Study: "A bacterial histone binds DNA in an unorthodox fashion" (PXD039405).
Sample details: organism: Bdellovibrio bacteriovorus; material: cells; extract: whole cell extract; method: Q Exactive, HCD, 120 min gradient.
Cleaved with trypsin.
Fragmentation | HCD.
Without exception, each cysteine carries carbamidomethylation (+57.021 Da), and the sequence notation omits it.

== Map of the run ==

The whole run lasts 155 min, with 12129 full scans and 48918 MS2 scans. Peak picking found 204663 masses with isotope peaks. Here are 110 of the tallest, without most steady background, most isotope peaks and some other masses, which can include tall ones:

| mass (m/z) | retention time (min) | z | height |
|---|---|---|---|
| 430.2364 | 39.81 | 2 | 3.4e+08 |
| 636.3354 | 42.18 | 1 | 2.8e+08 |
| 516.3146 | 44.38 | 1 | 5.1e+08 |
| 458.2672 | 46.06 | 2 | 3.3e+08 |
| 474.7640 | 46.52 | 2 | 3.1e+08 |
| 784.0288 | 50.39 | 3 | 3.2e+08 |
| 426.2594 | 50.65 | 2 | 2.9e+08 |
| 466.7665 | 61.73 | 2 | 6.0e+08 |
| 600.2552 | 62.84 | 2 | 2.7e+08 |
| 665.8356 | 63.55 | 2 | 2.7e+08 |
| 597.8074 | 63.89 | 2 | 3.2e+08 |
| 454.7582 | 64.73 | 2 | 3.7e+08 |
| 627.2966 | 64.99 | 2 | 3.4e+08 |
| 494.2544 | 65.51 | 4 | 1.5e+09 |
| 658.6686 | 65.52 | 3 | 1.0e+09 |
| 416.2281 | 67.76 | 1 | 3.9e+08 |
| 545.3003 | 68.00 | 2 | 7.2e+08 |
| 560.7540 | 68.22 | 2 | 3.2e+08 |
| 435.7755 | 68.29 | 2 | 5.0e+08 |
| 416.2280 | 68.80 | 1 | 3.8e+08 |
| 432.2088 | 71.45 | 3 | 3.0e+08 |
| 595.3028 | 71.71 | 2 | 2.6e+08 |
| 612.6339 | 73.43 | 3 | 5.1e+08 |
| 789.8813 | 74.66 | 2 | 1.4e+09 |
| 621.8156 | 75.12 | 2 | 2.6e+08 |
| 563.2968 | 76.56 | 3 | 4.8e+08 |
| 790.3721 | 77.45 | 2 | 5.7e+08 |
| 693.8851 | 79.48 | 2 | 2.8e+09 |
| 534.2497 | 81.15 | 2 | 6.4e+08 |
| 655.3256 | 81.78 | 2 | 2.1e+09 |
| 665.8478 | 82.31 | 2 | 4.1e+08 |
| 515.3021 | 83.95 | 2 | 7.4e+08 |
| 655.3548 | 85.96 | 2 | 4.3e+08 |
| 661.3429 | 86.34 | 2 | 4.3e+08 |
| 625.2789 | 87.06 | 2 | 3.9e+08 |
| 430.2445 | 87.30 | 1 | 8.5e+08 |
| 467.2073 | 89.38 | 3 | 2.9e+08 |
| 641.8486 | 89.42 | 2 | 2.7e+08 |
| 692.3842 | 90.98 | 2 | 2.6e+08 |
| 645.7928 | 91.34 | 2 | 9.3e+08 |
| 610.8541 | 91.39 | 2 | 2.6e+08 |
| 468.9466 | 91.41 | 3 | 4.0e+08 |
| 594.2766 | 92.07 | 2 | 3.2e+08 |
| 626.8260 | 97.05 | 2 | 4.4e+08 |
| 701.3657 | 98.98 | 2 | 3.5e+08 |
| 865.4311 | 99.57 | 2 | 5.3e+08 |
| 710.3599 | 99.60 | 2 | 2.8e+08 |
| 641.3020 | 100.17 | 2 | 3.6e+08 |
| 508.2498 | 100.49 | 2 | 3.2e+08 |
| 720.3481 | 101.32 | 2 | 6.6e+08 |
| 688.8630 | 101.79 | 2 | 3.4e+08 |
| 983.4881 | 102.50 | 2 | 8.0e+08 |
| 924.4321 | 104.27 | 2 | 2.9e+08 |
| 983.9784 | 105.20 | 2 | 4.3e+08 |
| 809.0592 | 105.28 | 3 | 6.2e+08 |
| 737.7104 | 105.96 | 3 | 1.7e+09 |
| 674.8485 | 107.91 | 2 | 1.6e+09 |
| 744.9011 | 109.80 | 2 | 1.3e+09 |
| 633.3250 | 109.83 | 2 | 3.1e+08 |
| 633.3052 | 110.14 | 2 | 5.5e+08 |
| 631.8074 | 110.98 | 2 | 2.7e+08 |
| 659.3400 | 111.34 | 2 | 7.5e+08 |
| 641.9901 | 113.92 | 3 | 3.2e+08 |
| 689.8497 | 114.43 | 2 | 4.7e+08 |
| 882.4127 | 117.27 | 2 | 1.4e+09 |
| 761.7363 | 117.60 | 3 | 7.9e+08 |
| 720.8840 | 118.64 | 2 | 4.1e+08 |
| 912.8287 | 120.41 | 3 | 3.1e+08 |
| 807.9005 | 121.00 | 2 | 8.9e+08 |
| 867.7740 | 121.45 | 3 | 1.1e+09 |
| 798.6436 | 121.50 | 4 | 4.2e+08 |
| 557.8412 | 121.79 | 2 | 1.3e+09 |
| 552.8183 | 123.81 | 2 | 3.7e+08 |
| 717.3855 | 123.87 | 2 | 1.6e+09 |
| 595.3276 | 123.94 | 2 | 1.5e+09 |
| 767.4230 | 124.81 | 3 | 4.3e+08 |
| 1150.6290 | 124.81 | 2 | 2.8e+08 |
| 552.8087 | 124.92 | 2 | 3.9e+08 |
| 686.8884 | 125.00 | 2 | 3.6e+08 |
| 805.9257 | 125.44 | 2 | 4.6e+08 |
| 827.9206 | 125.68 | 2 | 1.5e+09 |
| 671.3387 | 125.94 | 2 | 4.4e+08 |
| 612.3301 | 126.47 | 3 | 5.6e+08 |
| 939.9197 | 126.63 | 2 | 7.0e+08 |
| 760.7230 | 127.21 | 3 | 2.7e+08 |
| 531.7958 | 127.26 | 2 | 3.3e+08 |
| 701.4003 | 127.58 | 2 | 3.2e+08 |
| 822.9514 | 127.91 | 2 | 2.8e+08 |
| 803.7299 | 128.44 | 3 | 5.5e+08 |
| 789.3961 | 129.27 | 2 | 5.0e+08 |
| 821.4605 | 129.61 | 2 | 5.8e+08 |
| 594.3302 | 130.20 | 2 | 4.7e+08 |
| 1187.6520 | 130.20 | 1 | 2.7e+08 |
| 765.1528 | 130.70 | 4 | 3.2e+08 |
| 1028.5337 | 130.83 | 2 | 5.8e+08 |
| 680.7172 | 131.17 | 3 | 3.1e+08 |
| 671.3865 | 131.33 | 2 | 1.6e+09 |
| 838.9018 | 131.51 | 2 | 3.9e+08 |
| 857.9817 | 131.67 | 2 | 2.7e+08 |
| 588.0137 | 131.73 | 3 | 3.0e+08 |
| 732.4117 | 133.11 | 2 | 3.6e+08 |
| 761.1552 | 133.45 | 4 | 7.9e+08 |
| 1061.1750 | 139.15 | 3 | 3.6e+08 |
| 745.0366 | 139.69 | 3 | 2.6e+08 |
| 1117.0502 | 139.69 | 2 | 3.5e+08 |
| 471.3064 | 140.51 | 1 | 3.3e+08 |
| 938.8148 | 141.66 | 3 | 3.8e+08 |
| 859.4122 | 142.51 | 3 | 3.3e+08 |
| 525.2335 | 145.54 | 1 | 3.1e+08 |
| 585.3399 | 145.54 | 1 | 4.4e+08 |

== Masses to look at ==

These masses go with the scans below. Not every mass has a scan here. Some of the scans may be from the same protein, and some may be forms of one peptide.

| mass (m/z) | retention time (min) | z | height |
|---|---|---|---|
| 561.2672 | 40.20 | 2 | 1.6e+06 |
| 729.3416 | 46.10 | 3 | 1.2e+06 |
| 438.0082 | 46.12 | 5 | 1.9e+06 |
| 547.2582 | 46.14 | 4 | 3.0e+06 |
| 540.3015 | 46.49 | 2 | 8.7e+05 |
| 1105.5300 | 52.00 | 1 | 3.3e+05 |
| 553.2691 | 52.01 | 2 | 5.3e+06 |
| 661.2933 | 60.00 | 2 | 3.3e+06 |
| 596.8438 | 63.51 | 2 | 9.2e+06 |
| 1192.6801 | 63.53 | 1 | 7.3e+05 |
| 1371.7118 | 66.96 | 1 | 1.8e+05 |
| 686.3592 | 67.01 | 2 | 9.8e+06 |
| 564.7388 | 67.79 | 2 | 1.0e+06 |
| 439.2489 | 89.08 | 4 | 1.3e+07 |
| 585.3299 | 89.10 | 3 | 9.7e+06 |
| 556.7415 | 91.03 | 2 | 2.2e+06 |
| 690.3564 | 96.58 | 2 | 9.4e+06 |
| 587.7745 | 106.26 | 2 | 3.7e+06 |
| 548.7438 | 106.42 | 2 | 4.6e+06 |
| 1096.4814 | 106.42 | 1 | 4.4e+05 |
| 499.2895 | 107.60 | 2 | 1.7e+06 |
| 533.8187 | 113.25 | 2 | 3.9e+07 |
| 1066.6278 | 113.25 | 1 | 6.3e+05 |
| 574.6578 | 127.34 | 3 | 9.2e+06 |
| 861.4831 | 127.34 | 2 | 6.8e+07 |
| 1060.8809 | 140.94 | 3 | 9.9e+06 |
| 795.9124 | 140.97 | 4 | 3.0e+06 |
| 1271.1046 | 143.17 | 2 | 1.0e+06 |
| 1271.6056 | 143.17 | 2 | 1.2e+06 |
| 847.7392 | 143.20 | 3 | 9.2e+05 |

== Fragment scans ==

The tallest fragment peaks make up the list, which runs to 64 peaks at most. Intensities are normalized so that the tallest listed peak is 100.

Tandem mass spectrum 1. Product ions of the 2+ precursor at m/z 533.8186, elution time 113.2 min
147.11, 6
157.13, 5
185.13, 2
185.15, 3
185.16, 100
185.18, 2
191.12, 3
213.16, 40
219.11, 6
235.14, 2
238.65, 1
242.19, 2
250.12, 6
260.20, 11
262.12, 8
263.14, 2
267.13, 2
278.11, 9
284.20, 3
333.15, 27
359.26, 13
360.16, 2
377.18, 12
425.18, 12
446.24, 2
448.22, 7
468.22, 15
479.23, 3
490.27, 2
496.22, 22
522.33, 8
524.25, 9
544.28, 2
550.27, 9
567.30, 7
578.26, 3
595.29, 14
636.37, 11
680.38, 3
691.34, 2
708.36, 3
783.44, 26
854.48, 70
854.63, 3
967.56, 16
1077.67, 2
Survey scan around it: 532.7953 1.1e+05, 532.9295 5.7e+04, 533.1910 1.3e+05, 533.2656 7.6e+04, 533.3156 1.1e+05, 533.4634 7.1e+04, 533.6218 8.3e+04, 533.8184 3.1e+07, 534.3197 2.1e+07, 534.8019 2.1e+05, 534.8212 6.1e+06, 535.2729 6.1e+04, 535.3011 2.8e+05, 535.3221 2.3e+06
Fragment assignments: 147.11 (y1) | 157.13 (int. LA-CO) | 185.13 (int. LA) | 185.16 (a2) | 191.12 (int. AF-CO) | 213.16 (b2) | 219.11 (int. AF) | 235.14 (int. YV-CO) | 242.19 (y2-H2O) | 250.12 (int. NY-CO) | 260.20 (y2) | 262.12 (int. FN) | 263.14 (int. YV) | 278.11 (int. NY) | 284.20 (b3) | 333.15 (int. AFN) | 359.26 (y3) | 377.18 (int. NYV) | 425.18 (int. FNY) | 446.24 (int. LAFN) | 496.22 (int. AFNY) | 522.33 (y4) | 524.25 (int. FNYV) | 636.37 (y5) | 691.34 (b6-NH3) | 783.44 (y6) | 854.48 (y7) | 967.56 (y8)
Peptide: VLAFNYVLK
P(correct): 0.99
Source protein: Peptidyl-prolyl cis-trans isomerase (slyD, Q6MQW6)

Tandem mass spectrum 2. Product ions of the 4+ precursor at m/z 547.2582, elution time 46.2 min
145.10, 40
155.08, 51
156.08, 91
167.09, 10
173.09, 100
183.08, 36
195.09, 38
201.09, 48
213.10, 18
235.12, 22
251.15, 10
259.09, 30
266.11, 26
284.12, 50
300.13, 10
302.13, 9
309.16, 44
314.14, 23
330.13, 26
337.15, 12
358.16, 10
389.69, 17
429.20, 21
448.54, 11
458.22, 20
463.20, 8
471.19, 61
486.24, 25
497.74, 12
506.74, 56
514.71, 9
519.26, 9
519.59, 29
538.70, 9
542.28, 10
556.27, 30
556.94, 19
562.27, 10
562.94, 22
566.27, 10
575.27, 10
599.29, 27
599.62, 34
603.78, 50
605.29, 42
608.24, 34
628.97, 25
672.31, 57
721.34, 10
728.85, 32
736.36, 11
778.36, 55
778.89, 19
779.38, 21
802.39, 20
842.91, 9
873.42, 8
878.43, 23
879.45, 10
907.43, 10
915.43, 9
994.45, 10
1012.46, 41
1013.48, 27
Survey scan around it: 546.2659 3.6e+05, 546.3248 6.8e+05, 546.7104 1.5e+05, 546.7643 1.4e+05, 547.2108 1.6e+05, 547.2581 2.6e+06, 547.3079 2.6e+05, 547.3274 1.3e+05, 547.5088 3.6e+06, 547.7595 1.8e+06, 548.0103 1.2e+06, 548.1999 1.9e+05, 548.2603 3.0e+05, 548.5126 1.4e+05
Fragment assignments: 156.08 (y1) | 173.09 (a2) | 183.08 (b2-H2O) | 195.09 (y2-H2O) | 201.09 (b2) | 213.10 (y2) | 235.12 (int. HP) | 251.15 (int. LH) | 259.09 (int. EE) | 284.12 (b3-H2O) | 300.13 (y3) | 302.13 (b3) | 330.13 (int. AEE) | 358.16 (int. EEV) | 389.69 (y8²⁺) | 429.20 (int. AEEV) | 448.54 (y13³⁺) | 458.22 (y9²⁺) | 471.19 (y5) | 486.24 (y14³⁺) | 497.74 (y10-H2O²⁺) | 506.74 (y10²⁺) | 542.28 (int. PHGLH) | 562.27 (y16³⁺) | 566.27 (y11-H2O²⁺) | 575.27 (y11²⁺) | 603.78 (y12²⁺) | 605.29 (y17³⁺) | 628.97 (y18³⁺) | 672.31 (y13²⁺) | 721.34 (y7) | 728.85 (y14²⁺) | 778.36 (y8) | 842.91 (y16²⁺) | 907.43 (y17²⁺) | 915.43 (y9) | 994.45 (y10-H2O) | 1012.46 (y10)
Peptide: EATAEEVLHGHPHGLHGNSGH
P(correct): 0.99
Source protein: Peptidyl-prolyl cis-trans isomerase (slyD, Q6MQW6)

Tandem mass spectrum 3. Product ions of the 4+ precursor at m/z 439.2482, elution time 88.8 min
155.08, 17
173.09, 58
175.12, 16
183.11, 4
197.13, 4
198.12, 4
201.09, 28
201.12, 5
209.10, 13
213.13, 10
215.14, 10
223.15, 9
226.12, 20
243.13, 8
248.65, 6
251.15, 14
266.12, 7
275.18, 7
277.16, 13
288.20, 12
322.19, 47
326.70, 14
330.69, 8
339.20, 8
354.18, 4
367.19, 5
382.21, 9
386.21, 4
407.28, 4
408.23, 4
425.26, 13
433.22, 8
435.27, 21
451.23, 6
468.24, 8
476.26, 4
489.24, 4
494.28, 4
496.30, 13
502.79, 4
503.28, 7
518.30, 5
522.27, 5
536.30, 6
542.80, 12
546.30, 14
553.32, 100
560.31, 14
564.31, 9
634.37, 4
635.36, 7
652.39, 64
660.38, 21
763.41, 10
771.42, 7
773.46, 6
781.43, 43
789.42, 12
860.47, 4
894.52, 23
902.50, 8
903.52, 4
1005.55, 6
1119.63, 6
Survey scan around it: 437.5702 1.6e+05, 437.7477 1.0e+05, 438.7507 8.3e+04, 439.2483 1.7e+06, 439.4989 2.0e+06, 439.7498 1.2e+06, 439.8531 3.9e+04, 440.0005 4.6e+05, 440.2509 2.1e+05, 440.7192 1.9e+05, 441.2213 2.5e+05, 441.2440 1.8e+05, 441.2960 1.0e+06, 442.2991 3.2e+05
Fragment assignments: 173.09 (a2) | 175.12 (y1) | 198.12 (int. PQ-CO) | 201.09 (b2) | 209.10 (int. AH) | 213.13 (y3²⁺) | 215.14 (int. EL-CO) | 223.15 (int. HL-CO) | 226.12 (int. PQ) | 243.13 (int. EL) | 248.65 (y4²⁺) | 251.15 (int. HL) | 266.12 (int. GAH) | 277.16 (y5²⁺) | 288.20 (y2) | 322.19 (int. LAH) | 326.70 (y6²⁺) | 339.20 (int. LPQ) | 382.21 (y7-H2O²⁺) | 408.23 (y3-NH3) | 425.26 (y3) | 435.27 (int. LAHL) | 451.23 (int. ELAH) | 468.24 (int. PQLE) | 476.26 (int. HLPQ) | 496.30 (y4) | 502.79 (y9-H2O²⁺) | 503.28 (y9-NH3²⁺) | 522.27 (b5) | 542.80 (b10-H2O²⁺) | 553.32 (y5) | 560.31 (y10²⁺) | 635.36 (b6) | 652.39 (y6) | 763.41 (y7-H2O) | 781.43 (y7) | 860.47 (b8) | 894.52 (y8) | 1005.55 (y9-NH3) | 1119.63 (y10)
Peptide: AELAHLPQLEVGAHLR
P(correct): 0.98
Source protein: Peptidyl-prolyl cis-trans isomerase (slyD, Q6MQW6)

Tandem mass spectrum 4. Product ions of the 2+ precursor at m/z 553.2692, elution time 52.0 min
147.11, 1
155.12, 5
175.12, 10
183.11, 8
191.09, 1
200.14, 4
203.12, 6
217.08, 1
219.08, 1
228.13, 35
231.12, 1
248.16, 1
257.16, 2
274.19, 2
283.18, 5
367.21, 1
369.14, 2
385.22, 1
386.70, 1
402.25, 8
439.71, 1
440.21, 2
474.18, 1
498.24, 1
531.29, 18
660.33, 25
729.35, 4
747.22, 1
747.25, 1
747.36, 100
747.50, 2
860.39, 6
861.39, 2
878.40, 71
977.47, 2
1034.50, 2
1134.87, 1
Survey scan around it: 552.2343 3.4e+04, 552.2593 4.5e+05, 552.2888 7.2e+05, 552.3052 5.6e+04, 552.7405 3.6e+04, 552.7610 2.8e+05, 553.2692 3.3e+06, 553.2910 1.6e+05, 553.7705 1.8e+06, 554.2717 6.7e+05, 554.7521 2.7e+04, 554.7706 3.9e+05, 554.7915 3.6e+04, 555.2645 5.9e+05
Fragment assignments: 175.12 (y1) | 191.09 (int. MS-CO) | 200.14 (a3) | 203.12 (int. VM-CO) | 217.08 (int. SE) | 219.08 (int. MS) | 228.13 (b3) | 231.12 (int. VM) | 257.16 (y2-NH3) | 274.19 (y2) | 385.22 (y3-NH3) | 402.25 (y3) | 439.71 (y7²⁺) | 474.18 (int. SEEQ) | 531.29 (y4) | 660.33 (y5) | 729.35 (y6-H2O) | 747.36 (y6) | 860.39 (y7-H2O) | 878.40 (y7) | 977.47 (y8) | 1034.50 (y9)
Peptide: AGVMSEEQVR
P(correct): 0.99
Source protein: Protein phosphatase (Bd0397, Q6MQR3)

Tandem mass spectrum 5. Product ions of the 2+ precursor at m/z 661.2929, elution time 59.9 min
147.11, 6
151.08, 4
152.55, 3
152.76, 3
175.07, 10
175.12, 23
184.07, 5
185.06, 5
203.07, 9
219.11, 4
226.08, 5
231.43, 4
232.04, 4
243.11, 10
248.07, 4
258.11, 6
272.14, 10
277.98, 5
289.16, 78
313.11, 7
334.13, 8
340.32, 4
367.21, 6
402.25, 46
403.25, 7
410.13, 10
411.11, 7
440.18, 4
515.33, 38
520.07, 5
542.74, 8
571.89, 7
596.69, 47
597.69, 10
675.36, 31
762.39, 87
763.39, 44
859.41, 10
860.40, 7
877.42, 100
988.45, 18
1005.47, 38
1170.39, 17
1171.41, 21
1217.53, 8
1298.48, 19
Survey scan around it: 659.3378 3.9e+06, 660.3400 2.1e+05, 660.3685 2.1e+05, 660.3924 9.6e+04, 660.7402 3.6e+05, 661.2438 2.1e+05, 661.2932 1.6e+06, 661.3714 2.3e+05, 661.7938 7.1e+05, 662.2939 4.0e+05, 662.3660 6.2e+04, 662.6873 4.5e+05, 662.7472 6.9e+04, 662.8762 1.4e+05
Fragment assignments: 175.07 (a2) | 175.12 (y1) | 185.06 (b2-H2O) | 203.07 (b2) | 243.11 (int. NQ) | 248.07 (int. SC) | 272.14 (y2-NH3) | 289.16 (y2) | 402.25 (y3) | 515.33 (y4) | 675.36 (y5) | 762.39 (y6) | 859.41 (y7-H2O) | 860.40 (y7-NH3) | 877.42 (y7) | 988.45 (y8-NH3) | 1005.47 (y8)
Peptide: DSNQDSCLINR
P(correct): 0.99
Source protein: Protein phosphatase (Bd0397, Q6MQR3)

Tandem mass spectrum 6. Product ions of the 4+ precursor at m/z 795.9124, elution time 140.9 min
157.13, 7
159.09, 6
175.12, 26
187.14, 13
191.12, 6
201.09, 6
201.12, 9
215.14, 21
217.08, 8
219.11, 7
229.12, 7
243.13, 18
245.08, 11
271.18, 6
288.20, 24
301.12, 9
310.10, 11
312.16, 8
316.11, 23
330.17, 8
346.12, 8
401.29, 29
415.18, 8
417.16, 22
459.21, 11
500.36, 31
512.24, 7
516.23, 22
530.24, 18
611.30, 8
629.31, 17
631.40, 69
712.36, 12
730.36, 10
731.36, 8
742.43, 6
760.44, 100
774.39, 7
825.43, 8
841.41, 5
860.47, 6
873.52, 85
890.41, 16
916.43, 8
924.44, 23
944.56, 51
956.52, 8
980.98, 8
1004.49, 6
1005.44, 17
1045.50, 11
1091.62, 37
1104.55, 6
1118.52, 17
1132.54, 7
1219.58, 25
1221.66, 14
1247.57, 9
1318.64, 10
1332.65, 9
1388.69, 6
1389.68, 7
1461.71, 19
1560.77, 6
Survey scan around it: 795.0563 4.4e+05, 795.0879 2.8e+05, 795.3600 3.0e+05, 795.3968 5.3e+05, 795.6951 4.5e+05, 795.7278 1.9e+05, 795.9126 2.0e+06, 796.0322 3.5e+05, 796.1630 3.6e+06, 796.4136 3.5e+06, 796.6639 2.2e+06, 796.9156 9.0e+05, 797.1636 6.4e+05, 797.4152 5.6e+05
Fragment assignments: 175.12 (y1) | 187.14 (a2) | 191.12 (int. FA-CO) | 201.09 (int. EA) | 201.12 (int. VT) | 215.14 (b2) | 217.08 (int. TD) | 219.11 (int. FA) | 229.12 (int. LD) | 243.13 (int. LE) | 245.08 (int. DE) | 271.18 (y2-NH3) | 288.20 (y2) | 301.12 (int. GQD) | 312.16 (b3-H2O) | 316.11 (int. DEA) | 330.17 (b3) | 346.12 (int. TDE) | 401.29 (y3) | 415.18 (int. DEAV) | 417.16 (int. TDEA) | 459.21 (b4) | 500.36 (y4) | 512.24 (b5-H2O) | 530.24 (b5) | 611.30 (b6-H2O) | 629.31 (b6) | 631.40 (y5) | 712.36 (b7-H2O) | 730.36 (b7) | 742.43 (y6-H2O) | 760.44 (y6) | 774.39 (b15²⁺) | 825.43 (b8-H2O) | 873.52 (y7) | 924.44 (b18²⁺) | 944.56 (y8) | 980.98 (b19²⁺) | 1045.50 (b20²⁺) | 1091.62 (y9)
Peptide: ITDEAVTLDGNHPLAGQDLEFAIEMVLIR
P(correct): 0.99
Source protein: Peptidyl-prolyl cis-trans isomerase (slyD, Q6MQW6)

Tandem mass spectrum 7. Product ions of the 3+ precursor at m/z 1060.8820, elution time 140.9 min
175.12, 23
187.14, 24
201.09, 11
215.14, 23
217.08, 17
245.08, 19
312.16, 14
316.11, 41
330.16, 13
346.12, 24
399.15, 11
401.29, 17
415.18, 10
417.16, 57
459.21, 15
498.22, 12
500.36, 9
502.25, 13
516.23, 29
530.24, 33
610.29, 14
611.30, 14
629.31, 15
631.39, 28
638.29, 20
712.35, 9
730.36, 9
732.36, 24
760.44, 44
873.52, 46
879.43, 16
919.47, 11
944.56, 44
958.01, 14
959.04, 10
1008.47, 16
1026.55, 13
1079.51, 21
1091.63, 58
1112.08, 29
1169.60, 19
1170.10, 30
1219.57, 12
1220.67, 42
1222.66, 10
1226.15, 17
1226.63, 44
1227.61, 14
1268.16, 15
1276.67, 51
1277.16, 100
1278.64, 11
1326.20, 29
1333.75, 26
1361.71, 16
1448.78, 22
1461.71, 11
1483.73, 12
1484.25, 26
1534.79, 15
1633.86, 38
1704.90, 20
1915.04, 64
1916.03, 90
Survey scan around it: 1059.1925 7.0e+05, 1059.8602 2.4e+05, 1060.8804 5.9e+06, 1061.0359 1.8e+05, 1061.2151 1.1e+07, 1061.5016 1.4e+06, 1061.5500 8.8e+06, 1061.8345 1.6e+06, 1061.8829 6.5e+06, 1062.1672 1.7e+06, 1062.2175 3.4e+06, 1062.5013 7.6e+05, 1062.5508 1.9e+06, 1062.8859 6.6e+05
The same neutral mass as scan 6, at another charge and at about the same time. The peaks in common include scan 6's y1, y3, y4, y5, y6, y7, y8 and y9.
Fragment assignments: 175.12 (y1) | 187.14 (a2) | 201.09 (int. EA) | 215.14 (b2) | 217.08 (int. TD) | 245.08 (int. DE) | 312.16 (b3-H2O) | 316.11 (int. DEA) | 330.16 (b3) | 346.12 (int. TDE) | 401.29 (y3) | 415.18 (int. DEAV) | 417.16 (int. TDEA) | 459.21 (b4) | 500.36 (y4) | 502.25 (a5) | 530.24 (b5) | 611.30 (b6-H2O) | 629.31 (b6) | 631.39 (y5) | 712.35 (b7-H2O) | 730.36 (b7) | 760.44 (y6) | 873.52 (y7) | 944.56 (y8) | 958.01 (y17²⁺) | 1026.55 (y18²⁺) | 1091.63 (y9) | 1112.08 (y20²⁺) | 1169.60 (y21²⁺) | 1170.10 (y21²⁺ M+1) | 1220.67 (y10) | 1226.15 (y22²⁺) | 1268.16 (y23-NH3²⁺) | 1276.67 (y23²⁺) | 1326.20 (y24²⁺) | 1333.75 (y11) | 1361.71 (y25²⁺) | 1448.78 (y12) | 1483.73 (y27²⁺) | 1633.86 (y14) | 1704.90 (y15) | 1915.04 (y17) | 1916.03 (y17 M+1)
Peptide: ITDEAVTLDGNHPLAGQDLEFAIEMVLIR
P(correct): 0.99
Source protein: Peptidyl-prolyl cis-trans isomerase (slyD, Q6MQW6)

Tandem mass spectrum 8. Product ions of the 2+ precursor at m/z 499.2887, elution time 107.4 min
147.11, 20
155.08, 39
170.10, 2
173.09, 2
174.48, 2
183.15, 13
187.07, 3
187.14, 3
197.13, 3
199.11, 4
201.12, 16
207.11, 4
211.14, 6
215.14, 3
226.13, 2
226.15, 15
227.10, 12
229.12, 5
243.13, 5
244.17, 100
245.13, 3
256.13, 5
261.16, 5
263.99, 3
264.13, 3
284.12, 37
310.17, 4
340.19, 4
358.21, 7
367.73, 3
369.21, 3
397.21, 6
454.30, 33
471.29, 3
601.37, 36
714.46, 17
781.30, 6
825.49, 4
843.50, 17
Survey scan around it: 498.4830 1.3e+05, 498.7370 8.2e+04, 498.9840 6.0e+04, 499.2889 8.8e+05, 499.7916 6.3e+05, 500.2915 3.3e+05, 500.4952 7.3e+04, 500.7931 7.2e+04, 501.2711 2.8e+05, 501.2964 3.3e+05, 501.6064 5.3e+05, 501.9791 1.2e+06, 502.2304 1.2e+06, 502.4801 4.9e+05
Fragment assignments: 147.11 (y1) | 155.08 (b2) | 183.15 (int. PL-CO) | 199.11 (int. PE-CO) | 211.14 (int. PL) | 215.14 (int. EL-CO) | 226.15 (y2-H2O) | 227.10 (int. PE) | 243.13 (int. EL) | 244.17 (y2) | 245.13 (int. FP) | 256.13 (a3) | 261.16 (int. LF) | 284.12 (b3) | 340.19 (int. PEL) | 358.21 (int. LFP) | 369.21 (a4) | 397.21 (b4) | 454.30 (y4) | 601.37 (y5) | 714.46 (y6) | 825.49 (y7-H2O) | 843.50 (y7)
Peptide: GPELFPLPK
P(correct): 0.99
Source protein: Pentapeptide repeat-containing protein (Bd2873, Q6MJA8)

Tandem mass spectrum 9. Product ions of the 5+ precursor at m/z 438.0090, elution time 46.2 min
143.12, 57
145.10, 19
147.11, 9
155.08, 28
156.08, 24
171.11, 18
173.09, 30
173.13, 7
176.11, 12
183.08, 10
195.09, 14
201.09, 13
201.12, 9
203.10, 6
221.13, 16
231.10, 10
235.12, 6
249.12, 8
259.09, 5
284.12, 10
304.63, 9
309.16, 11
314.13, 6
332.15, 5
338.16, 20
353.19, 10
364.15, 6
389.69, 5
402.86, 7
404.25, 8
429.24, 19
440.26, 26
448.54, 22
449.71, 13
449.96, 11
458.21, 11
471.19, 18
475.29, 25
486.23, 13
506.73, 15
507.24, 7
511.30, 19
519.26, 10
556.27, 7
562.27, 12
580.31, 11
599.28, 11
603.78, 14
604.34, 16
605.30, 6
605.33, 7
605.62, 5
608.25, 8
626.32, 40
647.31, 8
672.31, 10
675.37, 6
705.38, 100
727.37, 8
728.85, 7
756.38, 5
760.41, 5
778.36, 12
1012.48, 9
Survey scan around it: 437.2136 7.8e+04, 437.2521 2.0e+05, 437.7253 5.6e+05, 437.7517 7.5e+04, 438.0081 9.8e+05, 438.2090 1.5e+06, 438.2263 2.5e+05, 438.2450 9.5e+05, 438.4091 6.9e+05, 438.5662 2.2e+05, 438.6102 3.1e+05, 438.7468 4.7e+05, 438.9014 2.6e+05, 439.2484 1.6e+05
The same neutral mass as scan 2, at another charge and at about the same time. The peaks in common include that scan's y10, y10²⁺, y12²⁺, y13²⁺, y13³⁺, y14²⁺, y14³⁺ and y16³⁺.
Fragment assignments: 156.08 (y1) | 173.09 (a2) | 183.08 (b2-H2O) | 195.09 (y2-H2O) | 201.09 (b2) | 284.12 (b3-H2O) | 304.63 (y6²⁺) | 338.16 (y10³⁺) | 389.69 (y8²⁺) | 402.86 (y12³⁺) | 448.54 (y13³⁺) | 458.21 (y9²⁺) | 471.19 (y5) | 486.23 (y14³⁺) | 506.73 (y10²⁺) | 562.27 (y16³⁺) | 603.78 (y12²⁺) | 608.25 (y6) | 672.31 (y13²⁺) | 728.85 (y14²⁺) | 778.36 (y8) | 1012.48 (y10)
Peptide: EATAEEVLHGHPHGLHGNSGH
P(correct): 0.99
Source protein: Peptidyl-prolyl cis-trans isomerase (slyD, Q6MQW6)

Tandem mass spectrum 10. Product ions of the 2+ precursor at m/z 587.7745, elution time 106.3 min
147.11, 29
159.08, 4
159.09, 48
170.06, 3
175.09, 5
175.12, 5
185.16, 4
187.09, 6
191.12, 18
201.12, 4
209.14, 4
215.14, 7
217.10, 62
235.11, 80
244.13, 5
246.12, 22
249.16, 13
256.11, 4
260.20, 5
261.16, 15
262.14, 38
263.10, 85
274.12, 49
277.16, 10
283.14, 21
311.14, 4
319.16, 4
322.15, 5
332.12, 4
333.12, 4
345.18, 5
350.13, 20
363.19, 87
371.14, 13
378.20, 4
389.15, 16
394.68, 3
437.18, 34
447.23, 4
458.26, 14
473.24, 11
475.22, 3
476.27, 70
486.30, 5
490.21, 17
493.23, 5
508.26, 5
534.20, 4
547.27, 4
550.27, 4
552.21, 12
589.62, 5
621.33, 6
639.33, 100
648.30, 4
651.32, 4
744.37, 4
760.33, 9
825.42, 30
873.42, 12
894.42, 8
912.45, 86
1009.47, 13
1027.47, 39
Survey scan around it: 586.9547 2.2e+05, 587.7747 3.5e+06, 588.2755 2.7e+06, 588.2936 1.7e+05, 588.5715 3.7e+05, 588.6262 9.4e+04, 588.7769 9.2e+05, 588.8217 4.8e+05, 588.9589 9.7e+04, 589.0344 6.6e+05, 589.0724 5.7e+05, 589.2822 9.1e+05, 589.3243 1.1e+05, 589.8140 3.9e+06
Fragment assignments: 147.11 (y1) | 159.09 (immonium W) | 215.14 (int. LT) | 235.11 (a2) | 244.13 (y2-H2O) | 246.12 (int. SW-CO) | 249.16 (int. YL-CO) | 256.11 (int. SW-H2O) | 262.14 (y2) | 263.10 (b2) | 274.12 (int. SW) | 277.16 (int. YL) | 332.12 (b3-H2O) | 345.18 (y3-H2O) | 350.13 (b3) | 363.19 (y3) | 371.14 (int. DSW-H2O) | 378.20 (int. YLT) | 389.15 (int. DSW) | 437.18 (int. SWY) | 458.26 (y4-H2O) | 476.27 (y4) | 493.23 (int. YLTD) | 550.27 (int. SWYL) | 552.21 (int. DSWY) | 621.33 (y5-H2O) | 639.33 (y5) | 825.42 (y6) | 912.45 (y7) | 1009.47 (y8-H2O) | 1027.47 (y8)
Peptide: FDSWYLTDK
P(correct): 0.99
Source protein: Protein phosphatase (Bd0397, Q6MQR3)

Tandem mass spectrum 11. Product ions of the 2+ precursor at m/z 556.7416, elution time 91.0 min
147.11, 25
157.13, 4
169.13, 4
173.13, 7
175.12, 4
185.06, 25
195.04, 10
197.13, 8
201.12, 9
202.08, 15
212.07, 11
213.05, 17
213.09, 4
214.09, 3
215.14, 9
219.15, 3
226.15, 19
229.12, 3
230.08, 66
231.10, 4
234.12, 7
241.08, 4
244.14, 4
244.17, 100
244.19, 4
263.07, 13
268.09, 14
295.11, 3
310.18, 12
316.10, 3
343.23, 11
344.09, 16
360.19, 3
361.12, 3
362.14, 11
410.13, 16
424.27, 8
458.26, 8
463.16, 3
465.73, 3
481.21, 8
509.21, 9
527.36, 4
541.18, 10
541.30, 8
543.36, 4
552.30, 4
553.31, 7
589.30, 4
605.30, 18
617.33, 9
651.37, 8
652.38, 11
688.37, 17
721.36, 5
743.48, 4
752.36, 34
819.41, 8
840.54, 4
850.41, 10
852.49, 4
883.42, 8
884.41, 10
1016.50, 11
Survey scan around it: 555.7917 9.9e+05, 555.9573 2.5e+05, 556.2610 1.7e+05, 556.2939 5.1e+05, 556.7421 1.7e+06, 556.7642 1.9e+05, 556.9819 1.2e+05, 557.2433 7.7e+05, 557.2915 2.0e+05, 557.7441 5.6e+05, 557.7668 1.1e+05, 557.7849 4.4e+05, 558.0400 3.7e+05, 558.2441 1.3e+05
Fragment assignments: 147.11 (y1) | 169.13 (int. VP-CO) | 197.13 (int. VP) | 202.08 (a2) | 212.07 (b2-H2O) | 213.05 (b2-NH3) | 226.15 (y2-H2O) | 230.08 (b2) | 244.17 (y2) | 263.07 (int. M(+15.99)D) | 295.11 (int. FM(+15.99)) | 343.23 (y3) | 344.09 (b3-NH3) | 361.12 (b3) | 362.14 (int. M(+15.99)DV) | 410.13 (int. FM(+15.99)D) | 458.26 (y4) | 509.21 (int. FM(+15.99)DV) | 541.18 (int. MFM(+15.99)D) | 541.30 (y5-CH4SO) | 605.30 (y5) | 688.37 (y6-CH4SO) | 752.36 (y6) | 819.41 (y7-CH4SO)
Peptide: DNMFM(+15.99)DVPK
P(correct): 0.99
Source protein: Peptidyl-prolyl cis-trans isomerase (slyD, Q6MQW6)

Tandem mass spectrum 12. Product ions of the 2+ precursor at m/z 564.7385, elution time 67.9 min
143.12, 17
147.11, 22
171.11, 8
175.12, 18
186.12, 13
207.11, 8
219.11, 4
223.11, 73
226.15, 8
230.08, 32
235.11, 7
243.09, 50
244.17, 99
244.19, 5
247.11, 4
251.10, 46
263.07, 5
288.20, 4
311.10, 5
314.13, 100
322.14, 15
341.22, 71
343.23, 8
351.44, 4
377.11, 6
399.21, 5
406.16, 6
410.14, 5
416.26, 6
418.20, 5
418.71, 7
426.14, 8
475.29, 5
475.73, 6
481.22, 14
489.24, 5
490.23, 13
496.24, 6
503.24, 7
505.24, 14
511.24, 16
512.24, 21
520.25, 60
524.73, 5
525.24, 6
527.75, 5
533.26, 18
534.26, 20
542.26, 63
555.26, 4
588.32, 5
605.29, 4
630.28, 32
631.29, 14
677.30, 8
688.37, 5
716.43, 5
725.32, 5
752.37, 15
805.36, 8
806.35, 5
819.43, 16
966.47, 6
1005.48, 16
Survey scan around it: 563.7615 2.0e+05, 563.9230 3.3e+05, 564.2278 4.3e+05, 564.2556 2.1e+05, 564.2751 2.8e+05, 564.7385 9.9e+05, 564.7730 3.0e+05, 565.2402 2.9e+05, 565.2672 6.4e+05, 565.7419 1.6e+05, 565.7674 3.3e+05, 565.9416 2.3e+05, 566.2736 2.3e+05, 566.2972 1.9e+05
Compared with scan 11, the neutral mass is about 15.99 Da heavier. Shared peaks include that scan's b2, y1, y2, y3, y5 and y6. Shifted by that mass: that scan's b3 to 377.11.
Fragment assignments: 147.11 (y1) | 226.15 (y2-H2O) | 230.08 (b2) | 244.17 (y2) | 343.23 (y3) | 377.11 (b3) | 605.29 (y5) | 752.37 (y6)
Peptide: DNM(+15.99)FM(+15.99)DVPK
P(correct): 0.99
Source protein: Peptidyl-prolyl cis-trans isomerase (slyD, Q6MQW6)

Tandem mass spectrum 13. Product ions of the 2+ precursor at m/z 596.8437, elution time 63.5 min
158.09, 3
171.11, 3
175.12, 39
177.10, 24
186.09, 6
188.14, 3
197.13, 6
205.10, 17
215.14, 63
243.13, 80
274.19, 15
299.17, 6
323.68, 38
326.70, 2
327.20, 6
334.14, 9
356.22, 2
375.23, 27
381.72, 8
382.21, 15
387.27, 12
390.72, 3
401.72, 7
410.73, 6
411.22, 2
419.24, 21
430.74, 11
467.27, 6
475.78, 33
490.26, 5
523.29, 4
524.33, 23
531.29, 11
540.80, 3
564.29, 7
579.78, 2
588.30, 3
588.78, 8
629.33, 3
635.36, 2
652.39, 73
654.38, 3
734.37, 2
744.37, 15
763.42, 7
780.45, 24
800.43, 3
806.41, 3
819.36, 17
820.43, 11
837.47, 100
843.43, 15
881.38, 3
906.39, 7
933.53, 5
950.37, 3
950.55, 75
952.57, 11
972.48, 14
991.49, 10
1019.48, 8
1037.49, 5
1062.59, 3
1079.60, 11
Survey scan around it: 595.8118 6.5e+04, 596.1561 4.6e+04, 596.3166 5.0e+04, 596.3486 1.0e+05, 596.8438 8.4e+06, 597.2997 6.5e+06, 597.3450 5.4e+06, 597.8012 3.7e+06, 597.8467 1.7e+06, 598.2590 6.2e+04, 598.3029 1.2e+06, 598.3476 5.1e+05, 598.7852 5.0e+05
Fragment assignments: 158.09 (y1-NH3) | 171.11 (int. LG) | 175.12 (y1) | 186.09 (int. GQ) | 215.14 (a2) | 243.13 (b2) | 274.19 (y2) | 299.17 (int. LGQ) | 326.70 (y6²⁺) | 356.22 (b3) | 382.21 (y7-NH3²⁺) | 387.27 (y3) | 390.72 (y7²⁺) | 410.73 (y8-NH3²⁺) | 419.24 (y8²⁺) | 467.27 (y9-NH3²⁺) | 475.78 (y9²⁺) | 523.29 (b5-H2O) | 524.33 (y4) | 531.29 (y10-H2O²⁺) | 635.36 (y6-NH3) | 652.39 (y6) | 763.42 (y7-NH3) | 780.45 (y7) | 806.41 (b8) | 837.47 (y8) | 933.53 (y9-NH3) | 950.55 (y9) | 1079.60 (y10)
Peptide: LELGQGAHIVR
P(correct): 0.99
Source protein: Peptidyl-prolyl cis-trans isomerase (slyD, Q6MQW6)
Further peaks fit a co-eluting peptide: GFEVDRDSLR, charge 2, m/z 597.30; its peaks: 205.10 (b2) | 334.14 (b3) | 375.23 (y3) | 490.26 (y4) | 819.36 (b7) | 906.39 (b8) | 1019.48 (b9)

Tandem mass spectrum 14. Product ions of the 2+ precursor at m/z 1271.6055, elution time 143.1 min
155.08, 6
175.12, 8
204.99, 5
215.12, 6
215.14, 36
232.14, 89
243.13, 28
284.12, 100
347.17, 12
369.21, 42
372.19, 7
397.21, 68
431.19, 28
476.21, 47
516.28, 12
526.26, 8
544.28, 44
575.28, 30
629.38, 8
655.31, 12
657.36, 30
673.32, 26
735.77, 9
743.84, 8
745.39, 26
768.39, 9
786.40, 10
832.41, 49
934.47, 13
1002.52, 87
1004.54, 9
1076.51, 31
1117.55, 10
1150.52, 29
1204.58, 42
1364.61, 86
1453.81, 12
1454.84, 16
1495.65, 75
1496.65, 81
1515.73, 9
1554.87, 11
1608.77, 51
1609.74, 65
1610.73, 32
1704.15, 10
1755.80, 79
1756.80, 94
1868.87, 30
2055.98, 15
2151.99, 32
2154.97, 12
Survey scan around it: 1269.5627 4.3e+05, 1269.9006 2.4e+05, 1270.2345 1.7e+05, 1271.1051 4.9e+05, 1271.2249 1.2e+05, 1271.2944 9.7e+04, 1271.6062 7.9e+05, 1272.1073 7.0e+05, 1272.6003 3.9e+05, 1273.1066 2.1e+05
Fragment assignments: 155.08 (int. PG) | 175.12 (y1) | 215.12 (y2-NH3) | 215.14 (a2) | 232.14 (y2) | 243.13 (b2) | 284.12 (int. PGE) | 347.17 (y3) | 372.19 (b3-H2O) | 397.21 (int. PGEI) | 431.19 (int. FPGE) | 476.21 (y4) | 516.28 (a5) | 544.28 (b5) | 575.28 (y5) | 655.31 (b6-H2O) | 657.36 (int. PGEIFL) | 673.32 (b6) | 745.39 (y7) | 768.39 (b7-H2O) | 786.40 (b7) | 832.41 (y8) | 1002.52 (y10) | 1076.51 (y20²⁺) | 1117.55 (y11) | 1204.58 (y12) | 1364.61 (y13) | 1495.65 (y14) | 1496.65 (y14 M+1) | 1755.80 (y16) | 1756.80 (y16 M+1) | 1868.87 (y17) | 2151.99 (y20)
Peptide: EIFPGEIFLMCSDGLSGLVEDGR via the M+1 peak
P(correct): 0.99
Source protein: Protein phosphatase (Bd0397, Q6MQR3)

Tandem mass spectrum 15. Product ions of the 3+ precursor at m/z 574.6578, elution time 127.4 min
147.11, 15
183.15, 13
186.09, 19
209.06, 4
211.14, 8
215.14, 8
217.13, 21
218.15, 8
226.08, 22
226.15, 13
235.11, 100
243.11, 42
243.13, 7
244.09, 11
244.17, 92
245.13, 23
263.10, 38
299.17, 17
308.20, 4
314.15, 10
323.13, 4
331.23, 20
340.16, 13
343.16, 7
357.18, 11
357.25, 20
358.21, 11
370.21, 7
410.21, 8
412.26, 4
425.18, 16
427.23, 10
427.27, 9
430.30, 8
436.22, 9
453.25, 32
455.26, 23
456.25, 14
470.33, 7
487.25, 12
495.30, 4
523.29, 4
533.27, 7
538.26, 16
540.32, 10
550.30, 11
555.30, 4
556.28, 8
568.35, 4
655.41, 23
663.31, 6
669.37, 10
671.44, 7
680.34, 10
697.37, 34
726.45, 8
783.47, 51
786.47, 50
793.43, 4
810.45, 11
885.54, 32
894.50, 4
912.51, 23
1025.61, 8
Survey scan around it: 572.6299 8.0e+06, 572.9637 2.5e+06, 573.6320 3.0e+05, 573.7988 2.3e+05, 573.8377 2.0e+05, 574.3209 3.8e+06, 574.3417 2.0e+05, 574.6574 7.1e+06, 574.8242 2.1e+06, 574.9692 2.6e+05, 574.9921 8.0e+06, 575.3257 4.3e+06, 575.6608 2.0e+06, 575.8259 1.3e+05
Fragment assignments: 147.11 (y1) | 183.15 (int. PL-CO) | 186.09 (int. GQ) | 211.14 (int. PL) | 215.14 (int. LE-CO) | 217.13 (int. PF-CO) | 226.08 (b2-NH3) | 226.15 (y2-H2O) | 243.11 (b2) | 243.13 (int. LE) | 244.17 (y2) | 245.13 (int. PF) | 299.17 (int. GQI) | 308.20 (int. PLP) | 314.15 (int. GAGQ) | 323.13 (b3-NH3) | 340.16 (b3) | 357.25 (y3) | 358.21 (int. LPF) | 370.21 (int. AGQI) | 436.22 (b4-NH3) | 453.25 (b4) | 455.26 (int. PLPF) | 470.33 (y4) | 533.27 (b5-NH3) | 550.30 (b5) | 568.35 (int. PLPFL) | 655.41 (y6) | 680.34 (b6-NH3) | 697.37 (b6) | 726.45 (y7) | 783.47 (y8) | 793.43 (b7-NH3) | 810.45 (b7) | 894.50 (y9-H2O) | 912.51 (y9) | 1025.61 (y10)
Peptide: NQPLPFLEGAGQIIPK
P(correct): 0.99
Source protein: Peptidyl-prolyl cis-trans isomerase (slyD, Q6MQW6)
Further peaks fit a co-eluting peptide: DFVDQLVLAK, charge 2, m/z 574.32; its peaks: 218.15 (y2) | 263.10 (b2) | 331.23 (y3) | 430.30 (y4) | 671.44 (y6) | 786.47 (y7) | 885.54 (y8)

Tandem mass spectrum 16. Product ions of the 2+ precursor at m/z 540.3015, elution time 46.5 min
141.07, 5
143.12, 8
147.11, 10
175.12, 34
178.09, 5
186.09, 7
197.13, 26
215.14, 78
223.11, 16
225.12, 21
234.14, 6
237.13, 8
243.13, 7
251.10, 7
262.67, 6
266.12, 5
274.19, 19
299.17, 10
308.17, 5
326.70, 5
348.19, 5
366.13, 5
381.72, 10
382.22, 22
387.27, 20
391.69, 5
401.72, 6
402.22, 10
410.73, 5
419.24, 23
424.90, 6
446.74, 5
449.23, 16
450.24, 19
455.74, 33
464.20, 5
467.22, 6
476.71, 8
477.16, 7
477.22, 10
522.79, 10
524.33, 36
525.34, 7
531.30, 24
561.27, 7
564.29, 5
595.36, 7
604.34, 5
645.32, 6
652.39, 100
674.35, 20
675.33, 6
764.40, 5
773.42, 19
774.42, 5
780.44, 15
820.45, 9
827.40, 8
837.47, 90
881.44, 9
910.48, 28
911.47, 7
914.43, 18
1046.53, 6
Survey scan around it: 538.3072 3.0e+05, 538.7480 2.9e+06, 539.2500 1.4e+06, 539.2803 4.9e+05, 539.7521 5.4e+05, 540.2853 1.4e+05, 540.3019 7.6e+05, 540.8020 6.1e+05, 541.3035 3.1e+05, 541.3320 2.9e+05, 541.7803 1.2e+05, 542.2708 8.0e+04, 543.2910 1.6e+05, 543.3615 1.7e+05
Against scan 13, the neutral mass is about 113.08 Da lighter. Recurring here: scan 13's y2, y3, y4, y6, y6²⁺, y7, y8 and y8²⁺. Shifted by that mass: that scan's b3 to 243.13 (b2 here).
Fragment assignments: 175.12 (y1) | 186.09 (int. GQ) | 215.14 (a2) | 225.12 (b2-H2O) | 243.13 (b2) | 266.12 (int. GAH) | 274.19 (y2) | 299.17 (int. LGQ) | 326.70 (y6²⁺) | 382.22 (y7-NH3²⁺) | 387.27 (y3) | 419.24 (y8²⁺) | 467.22 (b5-H2O) | 524.33 (y4) | 531.30 (parent-H2O²⁺) | 595.36 (y5) | 652.39 (y6) | 780.44 (y7) | 820.45 (y8-NH3) | 837.47 (y8)
Peptide: ELGQGAHIVR
P(correct): 0.99
Source protein: Peptidyl-prolyl cis-trans isomerase (slyD, Q6MQW6)

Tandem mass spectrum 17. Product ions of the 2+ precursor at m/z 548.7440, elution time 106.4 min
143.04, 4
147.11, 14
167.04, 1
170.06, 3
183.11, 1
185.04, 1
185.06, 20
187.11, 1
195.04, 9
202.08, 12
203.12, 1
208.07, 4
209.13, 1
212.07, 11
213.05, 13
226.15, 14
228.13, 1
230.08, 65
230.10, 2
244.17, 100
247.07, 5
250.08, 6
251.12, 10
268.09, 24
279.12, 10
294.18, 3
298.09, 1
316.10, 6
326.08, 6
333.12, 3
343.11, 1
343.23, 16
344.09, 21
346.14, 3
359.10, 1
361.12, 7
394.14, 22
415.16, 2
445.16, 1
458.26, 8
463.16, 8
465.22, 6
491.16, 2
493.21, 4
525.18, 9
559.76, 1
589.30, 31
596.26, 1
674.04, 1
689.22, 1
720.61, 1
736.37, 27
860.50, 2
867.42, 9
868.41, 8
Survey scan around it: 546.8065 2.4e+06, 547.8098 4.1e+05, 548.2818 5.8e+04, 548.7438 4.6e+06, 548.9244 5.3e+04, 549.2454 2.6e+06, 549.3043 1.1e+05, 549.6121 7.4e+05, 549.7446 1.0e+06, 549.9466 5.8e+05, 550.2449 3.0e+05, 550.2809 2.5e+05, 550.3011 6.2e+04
Against scan 11, this peptide measures about 16.00 Da lighter. The peaks in common include that scan's b2, b3, y1, y2, y3 and y4. Moved by the same mass: that scan's y5 to 589.30, y6 to 736.37.
Fragment assignments: 147.11 (y1) | 202.08 (a2) | 212.07 (b2-H2O) | 213.05 (b2-NH3) | 226.15 (y2-H2O) | 230.08 (b2) | 244.17 (y2) | 247.07 (int. MD) | 251.12 (int. MF-CO) | 279.12 (int. MF) | 333.12 (a3) | 343.11 (b3-H2O) | 343.23 (y3) | 344.09 (b3-NH3) | 346.14 (int. MDV) | 361.12 (b3) | 394.14 (int. FMD) | 458.26 (y4) | 491.16 (b4-NH3) | 493.21 (int. FMDV) | 525.18 (int. MFMD) | 589.30 (y5) | 736.37 (y6) | 867.42 (y7)
Peptide: DNMFMDVPK
P(correct): 0.99
Source protein: Peptidyl-prolyl cis-trans isomerase (slyD, Q6MQW6)

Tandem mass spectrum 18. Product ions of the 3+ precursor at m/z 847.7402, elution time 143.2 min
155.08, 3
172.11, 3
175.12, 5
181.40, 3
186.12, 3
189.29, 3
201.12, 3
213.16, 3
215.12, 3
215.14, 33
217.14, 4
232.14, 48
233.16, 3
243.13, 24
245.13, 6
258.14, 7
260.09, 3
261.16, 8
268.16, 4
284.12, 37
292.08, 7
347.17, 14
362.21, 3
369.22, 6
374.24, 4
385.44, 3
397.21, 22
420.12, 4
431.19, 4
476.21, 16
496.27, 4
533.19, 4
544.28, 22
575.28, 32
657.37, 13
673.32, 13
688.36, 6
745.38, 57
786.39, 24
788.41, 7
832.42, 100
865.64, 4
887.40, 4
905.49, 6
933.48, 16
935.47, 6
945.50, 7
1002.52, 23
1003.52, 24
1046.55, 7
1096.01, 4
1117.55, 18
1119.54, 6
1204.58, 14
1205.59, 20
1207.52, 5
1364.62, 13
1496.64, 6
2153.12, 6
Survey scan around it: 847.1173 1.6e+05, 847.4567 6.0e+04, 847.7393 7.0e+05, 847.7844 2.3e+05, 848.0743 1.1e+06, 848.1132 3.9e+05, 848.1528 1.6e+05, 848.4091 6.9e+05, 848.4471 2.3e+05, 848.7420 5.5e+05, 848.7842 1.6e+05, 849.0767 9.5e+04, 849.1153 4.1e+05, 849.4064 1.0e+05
Fragment assignments: 155.08 (int. PG) | 175.12 (y1) | 201.12 (int. LS) | 213.16 (int. LV) | 215.14 (a2) | 232.14 (y2) | 233.16 (int. IF-CO) | 243.13 (b2) | 245.13 (int. FP) | 258.14 (int. GLS) | 260.09 (int. SDG) | 261.16 (int. IF) | 284.12 (int. PGE) | 292.08 (int. MC) | 347.17 (y3) | 362.21 (a3) | 397.21 (int. PGEI) | 431.19 (int. FPGE) | 476.21 (y4) | 544.28 (b5) | 575.28 (y5) | 673.32 (b6) | 688.36 (y6) | 745.38 (y7) | 786.39 (b7) | 832.42 (y8) | 933.48 (b8) | 945.50 (y9) | 1002.52 (y10) | 1003.52 (y10 M+1) | 1046.55 (b9) | 1117.55 (y11) | 1204.58 (y12) | 1364.62 (y13)
Peptide: EIFPGEIFLMCSDGLSGLVEDGR
P(correct): 0.98
Source protein: Protein phosphatase (Bd0397, Q6MQR3)

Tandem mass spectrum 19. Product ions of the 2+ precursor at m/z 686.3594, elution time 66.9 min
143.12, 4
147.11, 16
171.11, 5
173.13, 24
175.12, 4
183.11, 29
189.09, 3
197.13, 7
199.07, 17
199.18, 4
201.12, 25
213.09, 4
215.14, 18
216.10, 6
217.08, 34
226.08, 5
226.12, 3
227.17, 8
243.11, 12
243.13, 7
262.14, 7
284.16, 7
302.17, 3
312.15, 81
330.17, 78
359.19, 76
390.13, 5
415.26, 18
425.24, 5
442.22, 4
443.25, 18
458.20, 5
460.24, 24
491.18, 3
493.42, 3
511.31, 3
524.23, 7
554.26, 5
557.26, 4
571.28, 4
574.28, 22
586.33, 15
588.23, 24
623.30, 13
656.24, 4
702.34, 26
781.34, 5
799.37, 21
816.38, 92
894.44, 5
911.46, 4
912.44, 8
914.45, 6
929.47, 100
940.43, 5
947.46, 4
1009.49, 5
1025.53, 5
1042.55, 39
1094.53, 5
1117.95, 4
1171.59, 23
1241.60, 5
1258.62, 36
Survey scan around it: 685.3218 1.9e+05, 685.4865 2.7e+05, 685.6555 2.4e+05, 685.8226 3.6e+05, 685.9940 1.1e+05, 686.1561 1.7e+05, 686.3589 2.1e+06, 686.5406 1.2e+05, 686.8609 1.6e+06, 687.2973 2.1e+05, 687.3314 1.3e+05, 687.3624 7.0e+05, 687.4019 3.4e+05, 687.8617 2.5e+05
Fragment assignments: 147.11 (y1) | 173.13 (a2) | 183.11 (b2-H2O) | 189.09 (int. SE-CO) | 199.07 (int. SE-H2O) | 199.18 (int. IL-CO) | 201.12 (b2) | 213.09 (int. PD) | 215.14 (int. EI-CO) | 216.10 (int. NT) | 217.08 (int. SE) | 227.17 (int. IL) | 243.11 (int. NQ) | 243.13 (int. EI) | 262.14 (y2) | 302.17 (a3) | 312.15 (b3-H2O) | 330.17 (b3) | 359.19 (y3) | 415.26 (a4) | 425.24 (b4-H2O) | 443.25 (b4) | 458.20 (int. NQNT) | 460.24 (y4) | 557.26 (y5-NH3) | 574.28 (y5) | 702.34 (y6) | 816.38 (y7) | 911.46 (y8-H2O) | 912.44 (y8-NH3) | 929.47 (y8) | 1025.53 (y9-NH3) | 1042.55 (y9) | 1171.59 (y10) | 1241.60 (y11-NH3) | 1258.62 (y11)
Peptide: ISEILNQNTPDK
P(correct): 0.99
Source protein: Protein phosphatase (Bd0397, Q6MQR3)

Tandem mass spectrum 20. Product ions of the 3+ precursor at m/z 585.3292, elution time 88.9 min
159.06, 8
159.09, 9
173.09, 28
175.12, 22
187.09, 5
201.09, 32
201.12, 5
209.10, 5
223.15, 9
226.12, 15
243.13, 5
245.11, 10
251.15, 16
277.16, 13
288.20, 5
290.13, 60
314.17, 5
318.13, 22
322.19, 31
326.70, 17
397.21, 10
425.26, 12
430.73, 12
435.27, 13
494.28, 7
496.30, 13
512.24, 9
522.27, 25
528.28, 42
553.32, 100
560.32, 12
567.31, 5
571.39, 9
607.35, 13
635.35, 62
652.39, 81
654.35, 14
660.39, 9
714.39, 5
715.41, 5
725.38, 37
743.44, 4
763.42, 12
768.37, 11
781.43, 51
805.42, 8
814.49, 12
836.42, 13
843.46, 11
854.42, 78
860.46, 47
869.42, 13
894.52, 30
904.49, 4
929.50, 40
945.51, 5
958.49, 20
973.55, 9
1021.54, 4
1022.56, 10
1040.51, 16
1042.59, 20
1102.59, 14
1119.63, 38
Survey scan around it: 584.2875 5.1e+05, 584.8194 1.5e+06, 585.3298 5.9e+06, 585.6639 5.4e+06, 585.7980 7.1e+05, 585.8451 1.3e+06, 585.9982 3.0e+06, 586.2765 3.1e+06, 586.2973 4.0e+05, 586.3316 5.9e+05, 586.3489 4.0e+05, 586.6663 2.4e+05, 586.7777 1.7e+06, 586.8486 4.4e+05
Same neutral mass as scan 3, at another charge and at about the same time. The peaks in common include scan 3's y5, y5²⁺, y6, y6²⁺, y7, y8, y10 and y10²⁺.
Fragment assignments: 173.09 (a2) | 175.12 (y1) | 201.09 (b2) | 209.10 (int. AH) | 223.15 (int. HL-CO) | 226.12 (int. PQ) | 243.13 (int. EL) | 251.15 (int. HL) | 277.16 (y5²⁺) | 288.20 (y2) | 314.17 (b3) | 322.19 (int. LAH) | 326.70 (y6²⁺) | 425.26 (y3) | 430.73 (b8²⁺) | 435.27 (int. LAHL) | 496.30 (y4) | 522.27 (b5) | 553.32 (y5) | 560.32 (y10²⁺) | 567.31 (int. PQLEV) | 607.35 (a6) | 635.35 (b6) | 652.39 (y6) | 714.39 (b7-H2O) | 725.38 (b14-NH3²⁺) | 763.42 (y7-H2O) | 781.43 (y7) | 860.46 (b8) | 894.52 (y8) | 973.55 (b9) | 1022.56 (y9) | 1102.59 (b10) | 1119.63 (y10)
Peptide: AELAHLPQLEVGAHLR
P(correct): 0.99
Source protein: Peptidyl-prolyl cis-trans isomerase (slyD, Q6MQW6)

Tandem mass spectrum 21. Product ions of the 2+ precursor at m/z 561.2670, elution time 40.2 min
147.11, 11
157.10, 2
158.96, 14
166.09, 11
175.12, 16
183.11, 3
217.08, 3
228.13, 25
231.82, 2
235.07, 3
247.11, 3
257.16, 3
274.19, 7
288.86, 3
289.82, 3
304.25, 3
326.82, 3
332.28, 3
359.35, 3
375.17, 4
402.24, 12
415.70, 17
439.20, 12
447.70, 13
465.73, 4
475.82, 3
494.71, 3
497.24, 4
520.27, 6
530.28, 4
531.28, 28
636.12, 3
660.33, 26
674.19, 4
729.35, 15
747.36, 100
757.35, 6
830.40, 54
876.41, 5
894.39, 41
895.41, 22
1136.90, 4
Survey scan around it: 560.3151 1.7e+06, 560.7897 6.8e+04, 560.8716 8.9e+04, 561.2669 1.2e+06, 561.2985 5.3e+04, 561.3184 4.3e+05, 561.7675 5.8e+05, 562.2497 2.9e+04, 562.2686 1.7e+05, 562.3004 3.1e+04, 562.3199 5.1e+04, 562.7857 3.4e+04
Relative to scan 4, the neutral mass is about 16.00 Da heavier. Shared peaks include that scan's b3, y1, y2, y3, y4, y5 and y6. Moved by the same mass, divided by the ion's charge: scan 4's y7 to 894.39, y7²⁺ to 447.70.
Fragment assignments: 157.10 (int. GV) | 175.12 (y1) | 217.08 (int. SE) | 228.13 (b3) | 235.07 (int. M(+15.99)S) | 247.11 (int. VM(+15.99)) | 257.16 (y2-NH3) | 274.19 (y2) | 375.17 (b4) | 402.24 (y3) | 415.70 (y7-CH4SO²⁺) | 447.70 (y7²⁺) | 497.24 (y8²⁺) | 531.28 (y4) | 660.33 (y5) | 729.35 (y6-H2O) | 747.36 (y6) | 830.40 (y7-CH4SO) | 894.39 (y7)
Peptide: AGVM(+15.99)SEEQVR
P(correct): 0.99
Source protein: Protein phosphatase (Bd0397, Q6MQR3)

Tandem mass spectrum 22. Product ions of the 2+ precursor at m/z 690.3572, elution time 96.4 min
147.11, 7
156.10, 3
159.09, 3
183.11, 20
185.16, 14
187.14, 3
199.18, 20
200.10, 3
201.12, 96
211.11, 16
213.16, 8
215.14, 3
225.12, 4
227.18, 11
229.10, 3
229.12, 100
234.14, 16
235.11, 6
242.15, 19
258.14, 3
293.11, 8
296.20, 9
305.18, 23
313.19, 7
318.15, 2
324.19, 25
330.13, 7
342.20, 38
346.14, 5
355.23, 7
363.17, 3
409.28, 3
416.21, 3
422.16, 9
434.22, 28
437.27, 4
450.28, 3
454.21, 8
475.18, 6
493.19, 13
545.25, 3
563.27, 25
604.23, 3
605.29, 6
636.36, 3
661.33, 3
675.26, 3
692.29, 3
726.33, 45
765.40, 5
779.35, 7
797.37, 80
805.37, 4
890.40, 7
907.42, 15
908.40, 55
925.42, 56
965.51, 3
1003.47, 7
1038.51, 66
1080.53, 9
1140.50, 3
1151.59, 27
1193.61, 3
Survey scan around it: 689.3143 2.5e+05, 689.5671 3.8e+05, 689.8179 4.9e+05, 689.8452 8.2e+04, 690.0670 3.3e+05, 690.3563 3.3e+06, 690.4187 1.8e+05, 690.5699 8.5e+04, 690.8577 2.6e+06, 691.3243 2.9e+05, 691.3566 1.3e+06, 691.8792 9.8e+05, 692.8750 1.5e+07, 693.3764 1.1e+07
Fragment assignments: 147.11 (y1) | 185.16 (int. VI-CO) | 199.18 (int. IL-CO) | 200.10 (int. QA) | 201.12 (a2) | 211.11 (b2-H2O) | 213.16 (int. VI) | 227.18 (int. IL) | 229.12 (b2) | 234.14 (y2) | 235.11 (int. AY) | 242.15 (int. LQ) | 293.11 (int. YE) | 305.18 (y3) | 313.19 (int. LQA) | 324.19 (b3-H2O) | 330.13 (int. EEA) | 342.20 (b3) | 355.23 (int. ILQ) | 363.17 (int. QAY) | 422.16 (int. YEE) | 434.22 (y4) | 437.27 (b4-H2O) | 454.21 (y8-H2O²⁺) | 493.19 (int. AYEE) | 545.25 (y5-H2O) | 563.27 (y5) | 726.33 (y6) | 779.35 (y7-H2O) | 797.37 (y7) | 907.42 (y8-H2O) | 908.40 (y8-NH3) | 925.42 (y8) | 1038.51 (y9) | 1151.59 (y10)
Peptide: EVILQAYEEASK
P(correct): 0.99
Source protein: Protein phosphatase (Bd0397, Q6MQR3)

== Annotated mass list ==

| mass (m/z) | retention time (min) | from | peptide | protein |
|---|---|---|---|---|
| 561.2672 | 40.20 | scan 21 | AGVM(+15.99)SEEQVR | Protein phosphatase (Q6MQR3) |
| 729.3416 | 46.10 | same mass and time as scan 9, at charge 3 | EATAEEVLHGHPHGLHGNSGH | slyD |
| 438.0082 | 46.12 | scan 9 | EATAEEVLHGHPHGLHGNSGH | slyD |
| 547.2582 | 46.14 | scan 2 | EATAEEVLHGHPHGLHGNSGH | slyD |
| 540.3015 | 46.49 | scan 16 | ELGQGAHIVR | slyD |
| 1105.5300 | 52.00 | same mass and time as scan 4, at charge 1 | AGVMSEEQVR | Protein phosphatase (Q6MQR3) |
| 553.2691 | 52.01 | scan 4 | AGVMSEEQVR | Protein phosphatase (Q6MQR3) |
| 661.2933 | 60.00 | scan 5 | DSNQDSCLINR | Protein phosphatase (Q6MQR3) |
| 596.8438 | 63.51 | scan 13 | LELGQGAHIVR | slyD |
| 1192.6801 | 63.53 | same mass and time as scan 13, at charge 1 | LELGQGAHIVR | slyD |
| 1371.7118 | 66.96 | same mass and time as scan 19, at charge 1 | ISEILNQNTPDK | Protein phosphatase (Q6MQR3) |
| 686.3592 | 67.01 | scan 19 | ISEILNQNTPDK | Protein phosphatase (Q6MQR3) |
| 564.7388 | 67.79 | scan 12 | DNM(+15.99)FM(+15.99)DVPK | slyD |
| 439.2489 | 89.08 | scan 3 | AELAHLPQLEVGAHLR | slyD |
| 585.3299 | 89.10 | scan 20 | AELAHLPQLEVGAHLR | slyD |
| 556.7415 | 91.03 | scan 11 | DNMFM(+15.99)DVPK | slyD |
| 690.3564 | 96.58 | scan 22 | EVILQAYEEASK | Protein phosphatase (Q6MQR3) |
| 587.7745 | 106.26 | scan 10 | FDSWYLTDK | Protein phosphatase (Q6MQR3) |
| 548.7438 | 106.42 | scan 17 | DNMFMDVPK | slyD |
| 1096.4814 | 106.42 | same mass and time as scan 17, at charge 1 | DNMFMDVPK | slyD |
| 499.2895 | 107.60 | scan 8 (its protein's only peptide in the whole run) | GPELFPLPK | Pentapeptide repeat-containing protein (Q6MJA8) (rests on one peptide) |
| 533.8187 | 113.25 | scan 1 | VLAFNYVLK | slyD |
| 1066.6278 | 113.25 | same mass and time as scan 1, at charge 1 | VLAFNYVLK | slyD |
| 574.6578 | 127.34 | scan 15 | NQPLPFLEGAGQIIPK | slyD |
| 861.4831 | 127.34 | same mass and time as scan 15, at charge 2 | NQPLPFLEGAGQIIPK | slyD |
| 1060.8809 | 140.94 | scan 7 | ITDEAVTLDGNHPLAGQDLEFAIEMVLIR | slyD |
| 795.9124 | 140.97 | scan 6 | ITDEAVTLDGNHPLAGQDLEFAIEMVLIR | slyD |
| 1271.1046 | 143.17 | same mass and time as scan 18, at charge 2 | EIFPGEIFLMCSDGLSGLVEDGR | Protein phosphatase (Q6MQR3) |
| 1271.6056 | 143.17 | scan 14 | EIFPGEIFLMCSDGLSGLVEDGR via the M+1 peak | Protein phosphatase (Q6MQR3) |
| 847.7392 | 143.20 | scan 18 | EIFPGEIFLMCSDGLSGLVEDGR | Protein phosphatase (Q6MQR3) |

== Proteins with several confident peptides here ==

- Scans 1, 2, 3, 6, 7, 9, 11, 12, 13, 15, 16, 17 and 20: 8 peptides of Peptidyl-prolyl cis-trans isomerase (slyD, Q6MQW6). These scans cover residues 4-12, 25-40, 69-104 and 108-157 of its 157 residues.
- Scans 4, 5, 10, 14, 18, 19, 21 and 22: 6 peptides of Protein phosphatase (Bd0397, Q6MQR3). These scans cover residues 16-24, 29-39, 83-94, 158-167 and 193-227 of its 254 residues.